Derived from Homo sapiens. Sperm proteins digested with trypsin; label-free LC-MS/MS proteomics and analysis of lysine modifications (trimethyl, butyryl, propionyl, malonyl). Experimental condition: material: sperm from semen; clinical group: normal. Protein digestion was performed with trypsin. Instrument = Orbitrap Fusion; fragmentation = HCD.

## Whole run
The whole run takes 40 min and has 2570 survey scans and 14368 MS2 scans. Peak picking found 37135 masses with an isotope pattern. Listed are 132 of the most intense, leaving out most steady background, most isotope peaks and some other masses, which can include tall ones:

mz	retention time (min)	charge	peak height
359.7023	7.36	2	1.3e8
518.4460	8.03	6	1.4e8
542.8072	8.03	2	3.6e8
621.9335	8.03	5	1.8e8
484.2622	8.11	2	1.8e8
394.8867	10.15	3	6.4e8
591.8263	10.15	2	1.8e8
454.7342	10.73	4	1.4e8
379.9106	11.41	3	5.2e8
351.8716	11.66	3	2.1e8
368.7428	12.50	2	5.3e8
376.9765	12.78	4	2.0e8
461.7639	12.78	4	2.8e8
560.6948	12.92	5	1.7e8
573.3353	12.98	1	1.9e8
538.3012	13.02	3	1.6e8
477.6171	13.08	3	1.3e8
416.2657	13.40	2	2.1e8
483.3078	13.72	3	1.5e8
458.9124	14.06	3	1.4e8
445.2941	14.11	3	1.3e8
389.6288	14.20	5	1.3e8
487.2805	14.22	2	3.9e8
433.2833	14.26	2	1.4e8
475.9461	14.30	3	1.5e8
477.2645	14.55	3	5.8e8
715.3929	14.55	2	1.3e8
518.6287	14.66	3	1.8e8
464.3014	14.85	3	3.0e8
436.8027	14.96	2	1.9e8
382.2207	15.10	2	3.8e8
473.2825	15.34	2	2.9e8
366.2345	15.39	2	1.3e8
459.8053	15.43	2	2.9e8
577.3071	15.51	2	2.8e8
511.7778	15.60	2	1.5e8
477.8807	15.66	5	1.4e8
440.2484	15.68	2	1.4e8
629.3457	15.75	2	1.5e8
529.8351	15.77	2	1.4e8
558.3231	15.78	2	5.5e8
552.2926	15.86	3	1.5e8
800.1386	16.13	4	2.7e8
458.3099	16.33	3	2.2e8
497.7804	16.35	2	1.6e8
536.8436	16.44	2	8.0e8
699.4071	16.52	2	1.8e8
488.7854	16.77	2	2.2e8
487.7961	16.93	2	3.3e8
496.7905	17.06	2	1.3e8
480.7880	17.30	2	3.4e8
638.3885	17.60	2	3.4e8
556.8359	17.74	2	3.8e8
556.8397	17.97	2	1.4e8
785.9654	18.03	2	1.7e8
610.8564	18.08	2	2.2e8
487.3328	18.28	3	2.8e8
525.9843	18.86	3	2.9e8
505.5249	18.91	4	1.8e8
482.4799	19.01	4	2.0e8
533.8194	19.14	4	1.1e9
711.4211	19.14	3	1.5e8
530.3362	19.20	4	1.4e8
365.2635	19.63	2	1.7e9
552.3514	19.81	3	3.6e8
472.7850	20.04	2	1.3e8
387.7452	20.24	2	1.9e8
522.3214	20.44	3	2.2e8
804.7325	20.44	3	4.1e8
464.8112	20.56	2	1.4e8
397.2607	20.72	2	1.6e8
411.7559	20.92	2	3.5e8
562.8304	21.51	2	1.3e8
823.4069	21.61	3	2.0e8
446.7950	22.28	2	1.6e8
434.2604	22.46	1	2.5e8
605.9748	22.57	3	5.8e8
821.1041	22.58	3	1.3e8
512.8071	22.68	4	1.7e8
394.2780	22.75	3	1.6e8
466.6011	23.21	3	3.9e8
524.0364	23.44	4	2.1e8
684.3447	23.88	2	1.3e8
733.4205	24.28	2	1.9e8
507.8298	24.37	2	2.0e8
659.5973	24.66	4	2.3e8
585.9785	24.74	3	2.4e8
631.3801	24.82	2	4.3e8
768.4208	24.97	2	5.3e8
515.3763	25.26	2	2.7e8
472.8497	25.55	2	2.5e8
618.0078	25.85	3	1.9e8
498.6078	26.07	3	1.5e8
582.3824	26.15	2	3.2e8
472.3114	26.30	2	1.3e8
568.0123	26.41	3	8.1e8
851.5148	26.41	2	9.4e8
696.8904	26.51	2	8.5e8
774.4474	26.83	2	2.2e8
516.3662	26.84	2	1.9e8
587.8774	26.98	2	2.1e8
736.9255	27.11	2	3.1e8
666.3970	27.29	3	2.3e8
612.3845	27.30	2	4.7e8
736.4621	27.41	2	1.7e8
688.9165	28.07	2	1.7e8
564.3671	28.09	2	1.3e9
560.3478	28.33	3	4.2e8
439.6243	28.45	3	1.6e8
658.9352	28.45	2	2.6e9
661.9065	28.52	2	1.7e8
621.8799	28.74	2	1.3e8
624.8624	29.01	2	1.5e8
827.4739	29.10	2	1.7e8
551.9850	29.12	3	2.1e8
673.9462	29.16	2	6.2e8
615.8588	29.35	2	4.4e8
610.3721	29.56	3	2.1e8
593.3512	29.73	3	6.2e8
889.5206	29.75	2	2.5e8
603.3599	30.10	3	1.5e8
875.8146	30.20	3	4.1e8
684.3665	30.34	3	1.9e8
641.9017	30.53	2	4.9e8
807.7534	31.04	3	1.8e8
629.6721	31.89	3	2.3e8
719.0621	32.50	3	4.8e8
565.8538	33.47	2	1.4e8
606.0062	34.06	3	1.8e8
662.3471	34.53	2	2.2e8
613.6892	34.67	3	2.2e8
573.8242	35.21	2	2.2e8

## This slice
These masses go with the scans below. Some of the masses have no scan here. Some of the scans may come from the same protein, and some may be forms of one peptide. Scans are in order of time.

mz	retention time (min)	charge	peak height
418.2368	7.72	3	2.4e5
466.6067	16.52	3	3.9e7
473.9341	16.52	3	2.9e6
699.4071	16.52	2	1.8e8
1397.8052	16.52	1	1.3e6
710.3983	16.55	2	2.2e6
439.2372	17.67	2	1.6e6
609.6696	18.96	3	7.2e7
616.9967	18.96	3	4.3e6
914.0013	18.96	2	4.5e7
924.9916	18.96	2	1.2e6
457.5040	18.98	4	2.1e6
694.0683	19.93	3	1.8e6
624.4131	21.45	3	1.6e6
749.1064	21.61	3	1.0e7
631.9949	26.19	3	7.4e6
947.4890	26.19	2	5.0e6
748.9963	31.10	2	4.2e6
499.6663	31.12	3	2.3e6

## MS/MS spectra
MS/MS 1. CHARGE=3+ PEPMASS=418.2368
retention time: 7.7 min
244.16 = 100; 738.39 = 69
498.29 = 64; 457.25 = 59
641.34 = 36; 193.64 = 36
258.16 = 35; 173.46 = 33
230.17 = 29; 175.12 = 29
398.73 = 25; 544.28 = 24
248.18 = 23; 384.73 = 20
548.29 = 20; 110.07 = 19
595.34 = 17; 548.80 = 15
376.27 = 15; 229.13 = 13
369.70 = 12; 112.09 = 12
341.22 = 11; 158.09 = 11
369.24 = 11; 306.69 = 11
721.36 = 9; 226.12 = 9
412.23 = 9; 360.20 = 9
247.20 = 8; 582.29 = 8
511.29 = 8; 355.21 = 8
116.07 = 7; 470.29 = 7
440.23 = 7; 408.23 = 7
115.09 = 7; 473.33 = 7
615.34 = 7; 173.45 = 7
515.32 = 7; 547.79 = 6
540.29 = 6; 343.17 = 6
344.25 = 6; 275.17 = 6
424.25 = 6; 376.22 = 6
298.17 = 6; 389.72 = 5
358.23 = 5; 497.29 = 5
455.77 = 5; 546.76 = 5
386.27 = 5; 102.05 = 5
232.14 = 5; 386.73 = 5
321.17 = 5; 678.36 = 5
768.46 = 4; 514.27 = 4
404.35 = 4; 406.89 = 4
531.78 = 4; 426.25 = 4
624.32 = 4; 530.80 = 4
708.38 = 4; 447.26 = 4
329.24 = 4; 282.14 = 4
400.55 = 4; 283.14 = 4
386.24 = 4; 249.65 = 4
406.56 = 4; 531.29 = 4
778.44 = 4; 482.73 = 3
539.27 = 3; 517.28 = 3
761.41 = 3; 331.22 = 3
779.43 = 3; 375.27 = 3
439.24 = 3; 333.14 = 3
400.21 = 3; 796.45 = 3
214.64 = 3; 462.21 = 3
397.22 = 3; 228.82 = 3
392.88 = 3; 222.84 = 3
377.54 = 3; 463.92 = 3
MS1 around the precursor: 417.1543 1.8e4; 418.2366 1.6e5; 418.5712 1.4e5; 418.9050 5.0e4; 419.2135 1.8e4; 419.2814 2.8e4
Matched peaks:
ion	m/z
y1	175.12
y2	232.14
y3	360.20
y4	457.25
y4++	229.13
y5	544.28
y6	641.34
y6++	321.17
y7	738.39
y7++	369.70
b1	386.27
b1++	193.64
b2	515.32
b2++	258.16
b3++	306.69
b4++	355.21
b5	796.45
b5++	398.73
b6++	447.26
b7++	511.29
y1-NH3	158.09
y3-NH3	343.17
y4-H2O	439.24
y4-NH3	440.23
y7-NH3	721.36
b2-NH3	498.29
b2-NH3++	249.65
b3-NH3	595.34
b3-NH3++	298.17
b5-H2O	778.44
b5-NH3	779.43
b5-H2O++	389.72
a5	768.46
precursor-H2O+++	412.23
PQ internal	226.12
PPS internal	282.14
PQG internal	283.14
immonium E	102.05
immonium R-NH3	112.09
tag ion	230.17
Peptide matches: {"(tmt)-REPPSPQGR": "almost certain"}

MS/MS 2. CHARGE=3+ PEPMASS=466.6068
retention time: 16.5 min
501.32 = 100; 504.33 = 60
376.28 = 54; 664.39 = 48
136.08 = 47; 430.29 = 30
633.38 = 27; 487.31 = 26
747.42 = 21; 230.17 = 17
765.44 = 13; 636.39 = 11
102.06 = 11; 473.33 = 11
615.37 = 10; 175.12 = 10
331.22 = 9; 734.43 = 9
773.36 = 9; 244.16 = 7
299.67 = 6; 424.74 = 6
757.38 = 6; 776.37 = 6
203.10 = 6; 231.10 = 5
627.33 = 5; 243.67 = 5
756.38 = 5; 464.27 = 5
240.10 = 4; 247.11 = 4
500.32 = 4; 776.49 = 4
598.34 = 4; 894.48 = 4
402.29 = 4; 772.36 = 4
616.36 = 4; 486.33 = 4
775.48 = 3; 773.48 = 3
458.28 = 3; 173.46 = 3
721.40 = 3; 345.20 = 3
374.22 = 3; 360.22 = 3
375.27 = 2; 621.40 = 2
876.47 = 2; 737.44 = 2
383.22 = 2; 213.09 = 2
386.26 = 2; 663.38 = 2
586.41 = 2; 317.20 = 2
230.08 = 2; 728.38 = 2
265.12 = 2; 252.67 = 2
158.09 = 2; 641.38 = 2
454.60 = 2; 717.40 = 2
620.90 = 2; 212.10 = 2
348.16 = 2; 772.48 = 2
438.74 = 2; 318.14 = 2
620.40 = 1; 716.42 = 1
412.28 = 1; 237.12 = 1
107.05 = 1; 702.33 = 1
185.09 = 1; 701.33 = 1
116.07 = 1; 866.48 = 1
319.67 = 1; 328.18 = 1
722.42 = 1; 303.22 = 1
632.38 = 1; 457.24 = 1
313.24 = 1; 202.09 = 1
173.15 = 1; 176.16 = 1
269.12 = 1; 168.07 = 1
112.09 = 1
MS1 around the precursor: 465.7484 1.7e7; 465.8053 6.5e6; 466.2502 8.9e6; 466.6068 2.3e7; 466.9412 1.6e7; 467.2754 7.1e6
Matched peaks:
ion	m/z
y1	376.28
y2	504.33
y2++	252.67
y3	633.38
y4	734.43
b1	331.22
b2	430.29
b3	501.32
b4	664.39
b5	765.44
b6	894.48
y2-H2O	486.33
y2-NH3	487.31
y2-NH3++	244.16
y3-H2O	615.37
y3-NH3	616.36
y4-H2O	716.42
y4-NH3	717.40
b2-H2O	412.28
b5-H2O	747.42
b6-H2O	876.47
a1	303.22
a2	402.29
a3	473.33
a4	636.39
a5	737.44
a6	866.48
TE-CO internal	203.10
TE-H2O internal	213.09
TE internal	231.10
YT-CO internal	237.12
YT-H2O internal	247.11
YT internal	265.12
immonium E	102.06
immonium Y	136.08
tag ion	230.17
Peptide matches: {"(tmt)-TVAYTEQK(tmt)": "almost certain"}

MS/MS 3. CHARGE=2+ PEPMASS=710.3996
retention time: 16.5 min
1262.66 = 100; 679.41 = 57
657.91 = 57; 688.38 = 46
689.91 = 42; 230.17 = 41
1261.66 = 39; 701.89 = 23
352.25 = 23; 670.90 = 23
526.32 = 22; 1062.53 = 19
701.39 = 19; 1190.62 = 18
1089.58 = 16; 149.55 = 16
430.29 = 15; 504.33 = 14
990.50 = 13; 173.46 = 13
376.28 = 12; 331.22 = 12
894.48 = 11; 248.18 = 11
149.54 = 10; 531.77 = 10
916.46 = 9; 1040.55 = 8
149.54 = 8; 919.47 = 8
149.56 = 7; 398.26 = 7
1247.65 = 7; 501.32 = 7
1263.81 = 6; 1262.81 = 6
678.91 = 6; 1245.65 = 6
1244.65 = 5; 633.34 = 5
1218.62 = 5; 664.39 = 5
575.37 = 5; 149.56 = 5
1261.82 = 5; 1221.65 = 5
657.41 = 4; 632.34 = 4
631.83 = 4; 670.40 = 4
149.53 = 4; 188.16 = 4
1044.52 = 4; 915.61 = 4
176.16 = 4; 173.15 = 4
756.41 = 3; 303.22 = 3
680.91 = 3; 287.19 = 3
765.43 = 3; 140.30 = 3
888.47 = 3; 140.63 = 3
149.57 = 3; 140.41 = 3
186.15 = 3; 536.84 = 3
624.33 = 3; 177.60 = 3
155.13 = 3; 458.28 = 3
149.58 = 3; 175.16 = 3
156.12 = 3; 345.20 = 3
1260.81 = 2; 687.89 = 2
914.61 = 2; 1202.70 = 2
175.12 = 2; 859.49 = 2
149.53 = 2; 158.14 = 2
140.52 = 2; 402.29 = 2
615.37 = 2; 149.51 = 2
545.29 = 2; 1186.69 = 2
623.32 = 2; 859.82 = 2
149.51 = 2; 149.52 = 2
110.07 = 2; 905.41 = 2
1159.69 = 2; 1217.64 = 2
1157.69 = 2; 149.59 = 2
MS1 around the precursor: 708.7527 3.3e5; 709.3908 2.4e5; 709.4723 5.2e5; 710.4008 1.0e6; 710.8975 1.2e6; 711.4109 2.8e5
Relative to scan 2, the neutral mass is about 21.99 Da heavier. Shared peaks include that scan's b1, b2, b3, b4, b5, y1 and y2. Shifted by that mass: scan 2's b6 to 916.46, y4 to 756.41.
Matched peaks:
ion	m/z
y1	376.28
y2	504.33
y4	756.41
y5	919.47
y6	990.50
y7	1089.58
y7++	545.29
b1	331.22
b2	430.29
b3	501.32
b4	664.39
b5	765.43
b6	916.46
b7	1044.52
a1	303.22
a2	402.29
a6	888.47
precursor-H2O++	701.39
tag ion	230.17
precursor-H2O++ M+1	701.89
Peptide matches: {"(tmt)-TVAYTEQK(tmt) plus a sodium ion in place of a proton (+21.982 Da), site not determined": "highly likely"}

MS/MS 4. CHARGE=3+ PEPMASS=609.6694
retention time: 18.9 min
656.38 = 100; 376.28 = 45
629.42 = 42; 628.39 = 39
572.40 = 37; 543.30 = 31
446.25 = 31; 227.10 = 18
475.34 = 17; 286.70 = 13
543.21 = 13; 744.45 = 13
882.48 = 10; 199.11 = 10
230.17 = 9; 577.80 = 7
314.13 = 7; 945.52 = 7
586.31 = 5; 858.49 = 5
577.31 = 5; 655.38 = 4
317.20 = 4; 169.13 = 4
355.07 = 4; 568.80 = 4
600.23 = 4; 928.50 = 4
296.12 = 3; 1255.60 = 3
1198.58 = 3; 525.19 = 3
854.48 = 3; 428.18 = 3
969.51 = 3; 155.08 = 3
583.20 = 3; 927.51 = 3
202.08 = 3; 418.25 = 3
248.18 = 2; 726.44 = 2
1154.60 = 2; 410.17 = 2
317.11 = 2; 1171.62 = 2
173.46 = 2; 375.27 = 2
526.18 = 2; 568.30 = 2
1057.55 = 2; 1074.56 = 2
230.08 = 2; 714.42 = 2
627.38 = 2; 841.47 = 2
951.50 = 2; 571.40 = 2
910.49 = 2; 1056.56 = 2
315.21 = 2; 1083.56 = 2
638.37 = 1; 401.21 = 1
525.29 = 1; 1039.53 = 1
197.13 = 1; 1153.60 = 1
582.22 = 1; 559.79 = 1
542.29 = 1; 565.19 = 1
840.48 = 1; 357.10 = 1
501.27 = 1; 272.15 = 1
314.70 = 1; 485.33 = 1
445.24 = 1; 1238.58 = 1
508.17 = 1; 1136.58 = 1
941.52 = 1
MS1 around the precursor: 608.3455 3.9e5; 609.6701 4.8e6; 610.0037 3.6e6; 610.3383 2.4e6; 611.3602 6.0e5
Matched peaks:
ion	m/z
y1	376.28
y2	475.34
y3	572.40
y3++	286.70
y4	629.42
y4++	315.21
y5	744.45
y6	858.49
y7	945.52
y8	1074.56
y9	1171.62
y9++	586.31
b1	317.20
b2	446.25
b3	543.30
b4	656.38
b6	882.48
b7	969.51
b8	1083.56
b9	1198.58
b10	1255.60
y5-H2O	726.44
y6-H2O	840.48
y6-NH3	841.47
y7-H2O	927.51
y7-NH3	928.50
y8-H2O	1056.56
y8-NH3	1057.55
y9-H2O	1153.60
y9-NH3	1154.60
y9-H2O++	577.31
y9-NH3++	577.80
b3-H2O	525.29
b4-H2O	638.37
b7-H2O	951.50
b10-NH3	1238.58
a2	418.25
a4	628.39
a6	854.48
a7	941.52
GP internal	155.08
PV-CO internal	169.13
PV internal	197.13
EP-CO internal	199.11
SN internal	202.08
EP internal	227.10
ND internal	230.08
PES-H2O internal	296.12
PES internal	314.13
SND internal	317.11
PESN internal	428.18
PESND internal	543.21
PESNDG internal	600.23
tag ion	230.17
Peptide matches: {"(tmt)-SEPIPESNDGPVK(tmt)": "almost certain"}

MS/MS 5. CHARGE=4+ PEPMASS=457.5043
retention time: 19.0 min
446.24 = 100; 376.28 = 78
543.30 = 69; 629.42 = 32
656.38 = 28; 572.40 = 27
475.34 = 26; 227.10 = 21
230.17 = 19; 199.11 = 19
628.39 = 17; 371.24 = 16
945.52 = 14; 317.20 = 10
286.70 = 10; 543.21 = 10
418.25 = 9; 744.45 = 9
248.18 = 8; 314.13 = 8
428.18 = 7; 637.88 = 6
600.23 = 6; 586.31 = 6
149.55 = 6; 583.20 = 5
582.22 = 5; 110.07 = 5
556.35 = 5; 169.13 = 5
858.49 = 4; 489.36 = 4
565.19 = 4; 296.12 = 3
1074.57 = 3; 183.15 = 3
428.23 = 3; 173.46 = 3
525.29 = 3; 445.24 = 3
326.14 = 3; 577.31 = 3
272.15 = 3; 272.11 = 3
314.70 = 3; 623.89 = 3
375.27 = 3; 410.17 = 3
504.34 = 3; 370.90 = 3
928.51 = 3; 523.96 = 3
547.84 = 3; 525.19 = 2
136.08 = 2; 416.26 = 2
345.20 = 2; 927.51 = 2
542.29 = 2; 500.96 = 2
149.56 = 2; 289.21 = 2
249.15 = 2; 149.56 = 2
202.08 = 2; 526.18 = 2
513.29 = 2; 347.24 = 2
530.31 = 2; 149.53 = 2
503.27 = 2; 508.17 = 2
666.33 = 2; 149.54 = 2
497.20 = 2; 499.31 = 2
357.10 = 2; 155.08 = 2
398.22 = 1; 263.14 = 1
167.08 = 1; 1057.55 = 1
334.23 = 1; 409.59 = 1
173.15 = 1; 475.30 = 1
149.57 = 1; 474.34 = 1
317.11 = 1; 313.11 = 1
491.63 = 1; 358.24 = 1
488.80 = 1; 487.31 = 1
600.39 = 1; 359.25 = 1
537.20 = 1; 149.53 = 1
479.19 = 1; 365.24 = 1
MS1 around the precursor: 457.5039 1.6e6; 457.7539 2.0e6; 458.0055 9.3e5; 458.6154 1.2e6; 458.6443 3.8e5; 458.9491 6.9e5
The same neutral mass as scan 4, at another charge and at about the same time. Recurring here: that scan's y3, y3++, y4, y5, y6, y7, y8 and y9++.
Matched peaks:
ion	m/z
y1	376.28
y2	475.34
y3	572.40
y3++	286.70
y4	629.42
y5	744.45
y6	858.49
y7	945.52
y8	1074.57
y9++	586.31
b1	317.20
b2	446.24
b3	543.30
b4	656.38
y1-NH3	359.25
y7-H2O	927.51
y8-NH3	1057.55
y9-H2O++	577.31
b2-H2O	428.23
b3-H2O	525.29
a1	289.21
a2	418.25
a4	628.39
GP internal	155.08
EP-CO internal	199.11
SN internal	202.08
EP internal	227.10
PES-H2O internal	296.12
PES internal	314.13
SND internal	317.11
PESN internal	428.18
PESND internal	543.21
PESNDG internal	600.23
tag ion	230.17
Peptide matches: {"(tmt)-SEPIPESNDGPVK(tmt)": "almost certain"}

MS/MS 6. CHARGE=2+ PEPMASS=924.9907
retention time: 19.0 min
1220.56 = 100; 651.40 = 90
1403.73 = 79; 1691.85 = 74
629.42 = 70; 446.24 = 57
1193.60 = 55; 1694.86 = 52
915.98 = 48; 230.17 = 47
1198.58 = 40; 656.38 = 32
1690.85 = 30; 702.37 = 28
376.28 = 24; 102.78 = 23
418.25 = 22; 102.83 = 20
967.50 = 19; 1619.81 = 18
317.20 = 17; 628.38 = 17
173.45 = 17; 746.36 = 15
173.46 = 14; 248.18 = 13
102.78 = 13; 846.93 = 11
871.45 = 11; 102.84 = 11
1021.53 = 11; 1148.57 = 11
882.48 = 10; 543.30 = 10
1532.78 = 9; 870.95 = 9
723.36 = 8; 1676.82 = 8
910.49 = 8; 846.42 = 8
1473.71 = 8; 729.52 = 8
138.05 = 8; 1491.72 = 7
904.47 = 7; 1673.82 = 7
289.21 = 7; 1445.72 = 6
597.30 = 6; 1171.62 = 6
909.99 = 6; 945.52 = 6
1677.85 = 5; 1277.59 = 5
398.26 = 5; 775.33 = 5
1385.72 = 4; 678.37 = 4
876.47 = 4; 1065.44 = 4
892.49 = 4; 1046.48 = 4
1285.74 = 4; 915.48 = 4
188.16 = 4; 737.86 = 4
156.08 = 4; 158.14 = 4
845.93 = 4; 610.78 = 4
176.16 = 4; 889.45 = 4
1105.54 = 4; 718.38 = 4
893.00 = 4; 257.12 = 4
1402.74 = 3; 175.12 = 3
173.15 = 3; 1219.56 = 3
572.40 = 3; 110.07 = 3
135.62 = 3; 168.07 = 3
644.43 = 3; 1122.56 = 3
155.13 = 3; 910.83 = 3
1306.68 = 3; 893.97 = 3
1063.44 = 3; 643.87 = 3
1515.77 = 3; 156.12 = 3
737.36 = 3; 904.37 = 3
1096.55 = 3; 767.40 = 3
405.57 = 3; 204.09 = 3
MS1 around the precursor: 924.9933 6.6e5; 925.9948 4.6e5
Compared with scan 5, this peptide measures about 21.98 Da heavier. The peaks in common include that scan's b1, b2, b3, b4, y1, y3 and y4. Moved by the same mass, divided by the ion's charge: that scan's y7 to 967.50, y8 to 1096.55, y9++ to 597.30.
Matched peaks:
ion	m/z
y1	376.28
y3	572.40
y4	629.42
y7	967.50
y8	1096.55
y9	1193.60
y9++	597.30
y10	1306.68
y11	1403.73
y11++	702.37
y12	1532.78
b1	317.20
b2	446.24
b3	543.30
b4	656.38
b6	882.48
b9	1220.56
b10	1277.59
b12	1473.71
y11-H2O	1385.72
a1	289.21
a2	418.25
a4	628.38
a12	1445.72
precursor-H2O++	915.98
tag ion	230.17
Peptide matches: {"(tmt)-SEPIPESNDGPVK(tmt) with a sodium ion in place of a proton (+21.982 Da) (unlocalised)": "highly likely"}

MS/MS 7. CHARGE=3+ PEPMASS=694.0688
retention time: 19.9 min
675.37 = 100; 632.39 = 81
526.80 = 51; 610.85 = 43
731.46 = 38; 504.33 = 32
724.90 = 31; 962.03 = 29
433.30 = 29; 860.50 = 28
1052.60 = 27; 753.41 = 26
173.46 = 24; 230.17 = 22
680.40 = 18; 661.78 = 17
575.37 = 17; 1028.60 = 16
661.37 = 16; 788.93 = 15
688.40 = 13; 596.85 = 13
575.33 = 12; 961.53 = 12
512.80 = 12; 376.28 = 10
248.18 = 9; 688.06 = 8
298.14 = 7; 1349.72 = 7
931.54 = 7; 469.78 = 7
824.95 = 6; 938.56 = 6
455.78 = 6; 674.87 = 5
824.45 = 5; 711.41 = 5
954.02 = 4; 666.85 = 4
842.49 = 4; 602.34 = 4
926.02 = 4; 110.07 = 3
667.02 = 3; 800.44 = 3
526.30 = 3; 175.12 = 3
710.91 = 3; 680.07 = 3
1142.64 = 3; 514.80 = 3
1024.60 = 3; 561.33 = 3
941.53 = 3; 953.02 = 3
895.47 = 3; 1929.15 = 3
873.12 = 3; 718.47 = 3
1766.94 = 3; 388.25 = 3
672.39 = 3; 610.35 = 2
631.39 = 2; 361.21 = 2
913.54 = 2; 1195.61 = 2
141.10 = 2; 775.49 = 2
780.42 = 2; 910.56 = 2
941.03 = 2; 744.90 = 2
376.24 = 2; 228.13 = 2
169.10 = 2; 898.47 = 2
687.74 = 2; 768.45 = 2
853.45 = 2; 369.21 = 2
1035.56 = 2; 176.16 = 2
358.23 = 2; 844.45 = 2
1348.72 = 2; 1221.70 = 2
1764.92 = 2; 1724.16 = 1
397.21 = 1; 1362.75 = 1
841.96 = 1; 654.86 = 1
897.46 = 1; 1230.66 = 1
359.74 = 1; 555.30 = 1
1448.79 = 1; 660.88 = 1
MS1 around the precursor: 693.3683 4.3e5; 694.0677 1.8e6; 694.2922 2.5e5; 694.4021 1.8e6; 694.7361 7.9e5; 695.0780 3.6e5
Matched peaks:
ion	m/z
y1	376.28
y2	433.30
y3	504.33
y4	575.37
y5	632.39
y6	731.46
y7	860.50
y8	931.54
y9	1028.60
y9++	514.80
y10	1142.64
b1	361.21
b2	718.47
b2++	359.74
b3	775.49
b3++	388.25
b4	938.56
b4++	469.78
b5	1052.60
b5++	526.80
b6++	575.33
b7++	610.85
b8	1349.72
b8++	675.37
b9	1448.79
b9++	724.90
b10++	753.41
b11++	788.93
b12++	824.45
y7-H2O	842.49
y8-H2O	913.54
b5-NH3	1035.56
b7-NH3++	602.34
b8-NH3++	666.85
b10-NH3++	744.90
b11-NH3++	780.42
b13-NH3++	844.45
a4	910.56
a5	1024.60
precursor-H2O+++	688.06
precursor-NH3+++	688.40
PA-CO internal	141.10
PA internal	169.10
VGA internal	228.13
PAE internal	298.14
PAEV internal	397.21
tag ion	230.17
b12++ M+1	824.95
Peptide matches: {"(tmt)-MK(tmt)GYNPAEVGAAGK(tmt)": "almost certain"}

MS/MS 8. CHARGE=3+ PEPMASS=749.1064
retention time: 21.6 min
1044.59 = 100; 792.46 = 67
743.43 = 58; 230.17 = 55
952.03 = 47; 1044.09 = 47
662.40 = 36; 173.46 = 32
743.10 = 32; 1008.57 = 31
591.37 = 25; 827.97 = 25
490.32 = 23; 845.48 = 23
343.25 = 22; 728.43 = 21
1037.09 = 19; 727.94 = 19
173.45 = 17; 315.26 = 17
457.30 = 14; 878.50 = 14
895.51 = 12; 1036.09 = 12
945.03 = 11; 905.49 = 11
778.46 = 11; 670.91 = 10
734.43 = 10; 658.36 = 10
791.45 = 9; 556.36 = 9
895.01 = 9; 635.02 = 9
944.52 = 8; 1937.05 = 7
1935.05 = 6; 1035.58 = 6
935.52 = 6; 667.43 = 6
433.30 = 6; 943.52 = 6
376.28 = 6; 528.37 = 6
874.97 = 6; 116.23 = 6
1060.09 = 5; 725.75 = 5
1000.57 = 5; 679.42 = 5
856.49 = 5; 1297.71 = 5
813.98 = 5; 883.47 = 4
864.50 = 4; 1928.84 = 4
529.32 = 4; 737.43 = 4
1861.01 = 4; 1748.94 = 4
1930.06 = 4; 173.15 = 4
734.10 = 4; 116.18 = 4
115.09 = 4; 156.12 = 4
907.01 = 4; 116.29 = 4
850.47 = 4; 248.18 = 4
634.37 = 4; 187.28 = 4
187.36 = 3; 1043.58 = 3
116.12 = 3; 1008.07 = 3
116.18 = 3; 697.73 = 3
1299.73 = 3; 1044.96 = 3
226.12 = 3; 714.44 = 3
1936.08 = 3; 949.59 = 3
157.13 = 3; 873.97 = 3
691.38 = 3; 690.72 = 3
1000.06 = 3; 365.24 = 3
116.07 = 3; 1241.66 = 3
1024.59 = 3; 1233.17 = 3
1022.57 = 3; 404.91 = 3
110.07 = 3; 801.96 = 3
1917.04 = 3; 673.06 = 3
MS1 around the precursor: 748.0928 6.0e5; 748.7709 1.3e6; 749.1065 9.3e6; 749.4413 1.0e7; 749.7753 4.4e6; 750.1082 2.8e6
Matched peaks: -
Peptide matches: unassigned

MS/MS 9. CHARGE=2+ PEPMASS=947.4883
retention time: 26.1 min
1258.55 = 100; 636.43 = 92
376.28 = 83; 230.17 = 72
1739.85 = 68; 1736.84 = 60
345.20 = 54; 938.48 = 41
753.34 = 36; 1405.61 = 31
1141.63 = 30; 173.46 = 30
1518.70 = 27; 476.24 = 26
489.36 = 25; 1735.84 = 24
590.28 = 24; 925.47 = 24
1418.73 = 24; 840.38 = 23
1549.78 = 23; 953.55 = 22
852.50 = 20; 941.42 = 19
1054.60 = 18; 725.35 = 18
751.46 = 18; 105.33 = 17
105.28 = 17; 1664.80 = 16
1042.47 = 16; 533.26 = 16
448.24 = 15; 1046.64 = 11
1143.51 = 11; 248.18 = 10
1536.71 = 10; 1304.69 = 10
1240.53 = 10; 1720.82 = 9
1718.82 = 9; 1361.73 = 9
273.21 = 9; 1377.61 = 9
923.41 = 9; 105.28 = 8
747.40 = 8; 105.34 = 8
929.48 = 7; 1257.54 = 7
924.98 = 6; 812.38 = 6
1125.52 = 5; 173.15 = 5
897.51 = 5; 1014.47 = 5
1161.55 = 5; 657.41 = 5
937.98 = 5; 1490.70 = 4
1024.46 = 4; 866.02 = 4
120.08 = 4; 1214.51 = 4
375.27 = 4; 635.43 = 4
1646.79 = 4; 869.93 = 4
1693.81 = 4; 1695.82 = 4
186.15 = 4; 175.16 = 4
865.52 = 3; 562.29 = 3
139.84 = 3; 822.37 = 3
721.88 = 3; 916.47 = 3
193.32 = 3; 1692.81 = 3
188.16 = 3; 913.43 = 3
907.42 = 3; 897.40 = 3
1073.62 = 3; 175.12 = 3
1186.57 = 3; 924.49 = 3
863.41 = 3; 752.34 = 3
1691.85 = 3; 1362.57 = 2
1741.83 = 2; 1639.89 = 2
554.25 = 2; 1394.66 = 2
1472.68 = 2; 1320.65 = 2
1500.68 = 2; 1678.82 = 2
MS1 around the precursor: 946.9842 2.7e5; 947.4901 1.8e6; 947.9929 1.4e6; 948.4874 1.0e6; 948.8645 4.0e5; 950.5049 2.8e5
Matched peaks:
ion	m/z
y1	376.28
y2	489.36
y3	636.43
y4	751.46
y5	852.50
y6	953.55
y7	1054.60
y8	1141.63
y9	1304.69
y11	1418.73
y12	1549.78
b1	345.20
b2	476.24
b3	533.26
b4	590.28
b5	753.34
b6	840.38
b7	941.42
b8	1042.47
b9	1143.51
b10	1258.55
b11	1405.61
b12	1518.70
b6-H2O	822.37
b7-H2O	923.41
b8-H2O	1024.46
b10-H2O	1240.53
b12-H2O	1500.68
a2	448.24
a4	562.29
a5	725.35
a6	812.38
a7	913.43
a8	1014.47
a11	1377.61
a12	1490.70
precursor-H2O++	938.48
immonium F	120.08
tag ion	230.17
Peptide matches: {"(tmt)-DMGGYSTTTDFIK(tmt)": "almost certain"}

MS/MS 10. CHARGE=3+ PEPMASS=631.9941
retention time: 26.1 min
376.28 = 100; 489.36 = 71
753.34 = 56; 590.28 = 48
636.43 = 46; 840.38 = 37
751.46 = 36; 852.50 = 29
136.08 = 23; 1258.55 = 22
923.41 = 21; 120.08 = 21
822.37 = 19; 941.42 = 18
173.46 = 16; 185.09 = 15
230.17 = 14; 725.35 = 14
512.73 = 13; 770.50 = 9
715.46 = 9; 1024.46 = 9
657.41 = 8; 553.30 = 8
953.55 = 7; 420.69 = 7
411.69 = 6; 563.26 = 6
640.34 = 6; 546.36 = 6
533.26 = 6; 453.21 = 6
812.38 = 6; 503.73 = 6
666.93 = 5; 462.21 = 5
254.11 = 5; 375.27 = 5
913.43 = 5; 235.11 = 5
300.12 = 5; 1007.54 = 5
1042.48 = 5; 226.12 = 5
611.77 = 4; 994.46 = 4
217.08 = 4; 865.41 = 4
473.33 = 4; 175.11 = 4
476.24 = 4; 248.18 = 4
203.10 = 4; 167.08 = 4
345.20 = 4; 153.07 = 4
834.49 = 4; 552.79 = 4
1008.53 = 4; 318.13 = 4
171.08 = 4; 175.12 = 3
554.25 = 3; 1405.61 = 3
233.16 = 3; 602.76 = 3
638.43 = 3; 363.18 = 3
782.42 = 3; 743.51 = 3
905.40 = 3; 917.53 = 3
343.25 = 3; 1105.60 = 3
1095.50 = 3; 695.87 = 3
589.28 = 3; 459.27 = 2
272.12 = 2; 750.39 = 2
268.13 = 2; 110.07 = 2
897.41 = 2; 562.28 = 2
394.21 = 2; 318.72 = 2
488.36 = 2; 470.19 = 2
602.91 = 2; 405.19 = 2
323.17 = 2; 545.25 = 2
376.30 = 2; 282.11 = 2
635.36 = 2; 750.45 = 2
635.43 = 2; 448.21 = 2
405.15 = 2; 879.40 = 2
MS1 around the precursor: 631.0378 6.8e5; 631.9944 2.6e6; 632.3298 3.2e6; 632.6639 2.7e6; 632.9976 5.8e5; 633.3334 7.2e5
Same neutral mass as scan 9, in a different charge state and at about the same time. Recurring here: scan 9's b10, b11, y1, y2, y3, y4, y5 and y6.
Matched peaks:
ion	m/z
y1	376.28
y2	489.36
y3	636.43
y3++	318.72
y4	751.46
y5	852.50
y6	953.55
b1	345.20
b2	476.24
b3	533.26
b4	590.28
b5	753.34
b6	840.38
b7	941.42
b8	1042.48
b10	1258.55
b11	1405.61
y5-H2O	834.49
b6-H2O	822.37
b7-H2O	923.41
b8-H2O	1024.46
a4	562.28
a5	725.35
a6	812.38
a7	913.43
TT-CO internal	175.11
TT-H2O internal	185.09
TT internal	203.10
TD internal	217.08
TTD-H2O internal	300.12
TTD internal	318.13
immonium F	120.08
immonium Y	136.08
tag ion	230.17
Peptide matches: {"(tmt)-DMGGYSTTTDFIK(tmt)": "almost certain"}

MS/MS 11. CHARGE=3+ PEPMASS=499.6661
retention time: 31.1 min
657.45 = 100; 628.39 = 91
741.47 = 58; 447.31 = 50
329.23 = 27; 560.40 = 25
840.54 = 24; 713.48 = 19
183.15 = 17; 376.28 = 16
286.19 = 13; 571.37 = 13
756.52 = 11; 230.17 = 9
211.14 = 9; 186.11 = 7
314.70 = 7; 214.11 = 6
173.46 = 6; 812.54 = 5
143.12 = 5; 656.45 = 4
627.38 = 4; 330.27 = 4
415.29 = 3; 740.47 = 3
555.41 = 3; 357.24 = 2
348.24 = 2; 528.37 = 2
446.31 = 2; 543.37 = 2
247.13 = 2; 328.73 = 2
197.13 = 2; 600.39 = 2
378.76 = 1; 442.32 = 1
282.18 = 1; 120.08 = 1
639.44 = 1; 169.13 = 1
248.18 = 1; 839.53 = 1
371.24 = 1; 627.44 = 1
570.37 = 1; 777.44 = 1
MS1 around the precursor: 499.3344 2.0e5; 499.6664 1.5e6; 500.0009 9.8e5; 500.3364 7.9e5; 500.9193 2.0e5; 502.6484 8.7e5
Matched peaks:
ion	m/z
y1	376.28
y2	447.31
y3	560.40
y4	657.45
y4++	329.23
y5	756.52
y5++	378.76
b2	571.37
b2++	286.19
b3	628.39
b3++	314.70
b4	741.47
b4++	371.24
b5	840.54
y4-H2O	639.44
a2	543.37
a3	600.39
a4	713.48
a5	812.54
VP-CO internal	169.13
PL-CO internal	183.15
VP internal	197.13
PL internal	211.14
PLA internal	282.18
tag ion	230.17
Peptide matches: {"(tmt)-LK(succ)GIVPLAK(tmt)": "highly likely"}

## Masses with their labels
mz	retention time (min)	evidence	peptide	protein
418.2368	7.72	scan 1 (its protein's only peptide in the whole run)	(tmt)-REPPSPQGR	MADD (rests on one peptide)
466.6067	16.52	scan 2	(tmt)-TVAYTEQK(tmt)	PDIA3
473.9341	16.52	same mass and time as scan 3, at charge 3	(tmt)-TVAYTEQK(tmt) + a sodium ion in place of a proton (+21.982 Da) (site open)	PDIA3
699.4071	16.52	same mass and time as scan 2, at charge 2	(tmt)-TVAYTEQK(tmt)	PDIA3
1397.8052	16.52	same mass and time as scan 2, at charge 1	(tmt)-TVAYTEQK(tmt)	PDIA3
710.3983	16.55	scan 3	(tmt)-TVAYTEQK(tmt) with a sodium ion in place of a proton (+21.982 Da); the site is not settled	PDIA3
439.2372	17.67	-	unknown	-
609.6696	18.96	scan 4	(tmt)-SEPIPESNDGPVK(tmt)	PDIA3
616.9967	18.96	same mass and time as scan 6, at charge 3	(tmt)-SEPIPESNDGPVK(tmt) with a sodium ion in place of a proton (+21.982 Da) (unlocalised)	PDIA3
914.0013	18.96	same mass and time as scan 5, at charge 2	(tmt)-SEPIPESNDGPVK(tmt)	PDIA3
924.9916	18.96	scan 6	(tmt)-SEPIPESNDGPVK(tmt) plus a sodium ion in place of a proton (+21.982 Da), site not determined	PDIA3
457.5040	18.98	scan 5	(tmt)-SEPIPESNDGPVK(tmt)	PDIA3
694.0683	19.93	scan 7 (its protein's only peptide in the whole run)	(tmt)-MK(tmt)GYNPAEVGAAGK(tmt)	EIF2B5 (rests on one peptide)
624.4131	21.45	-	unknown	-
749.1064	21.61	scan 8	unknown	-
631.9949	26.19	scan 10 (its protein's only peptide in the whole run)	(tmt)-DMGGYSTTTDFIK(tmt)	IDH3B (rests on one peptide)
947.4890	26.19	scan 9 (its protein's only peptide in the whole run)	(tmt)-DMGGYSTTTDFIK(tmt)	IDH3B (rests on one peptide)
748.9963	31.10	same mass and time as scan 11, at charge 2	(tmt)-LK(succ)GIVPLAK(tmt)	PDIA3
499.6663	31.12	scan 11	(tmt)-LK(succ)GIVPLAK(tmt)	PDIA3

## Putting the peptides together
- Scans 2, 3, 4, 5, 6 and 11: 3 peptides of Protein disulfide-isomerase A3 (PDIA3, P30101). These scans cover residues 74-82, 219-226 and 367-379 of its 505 residues.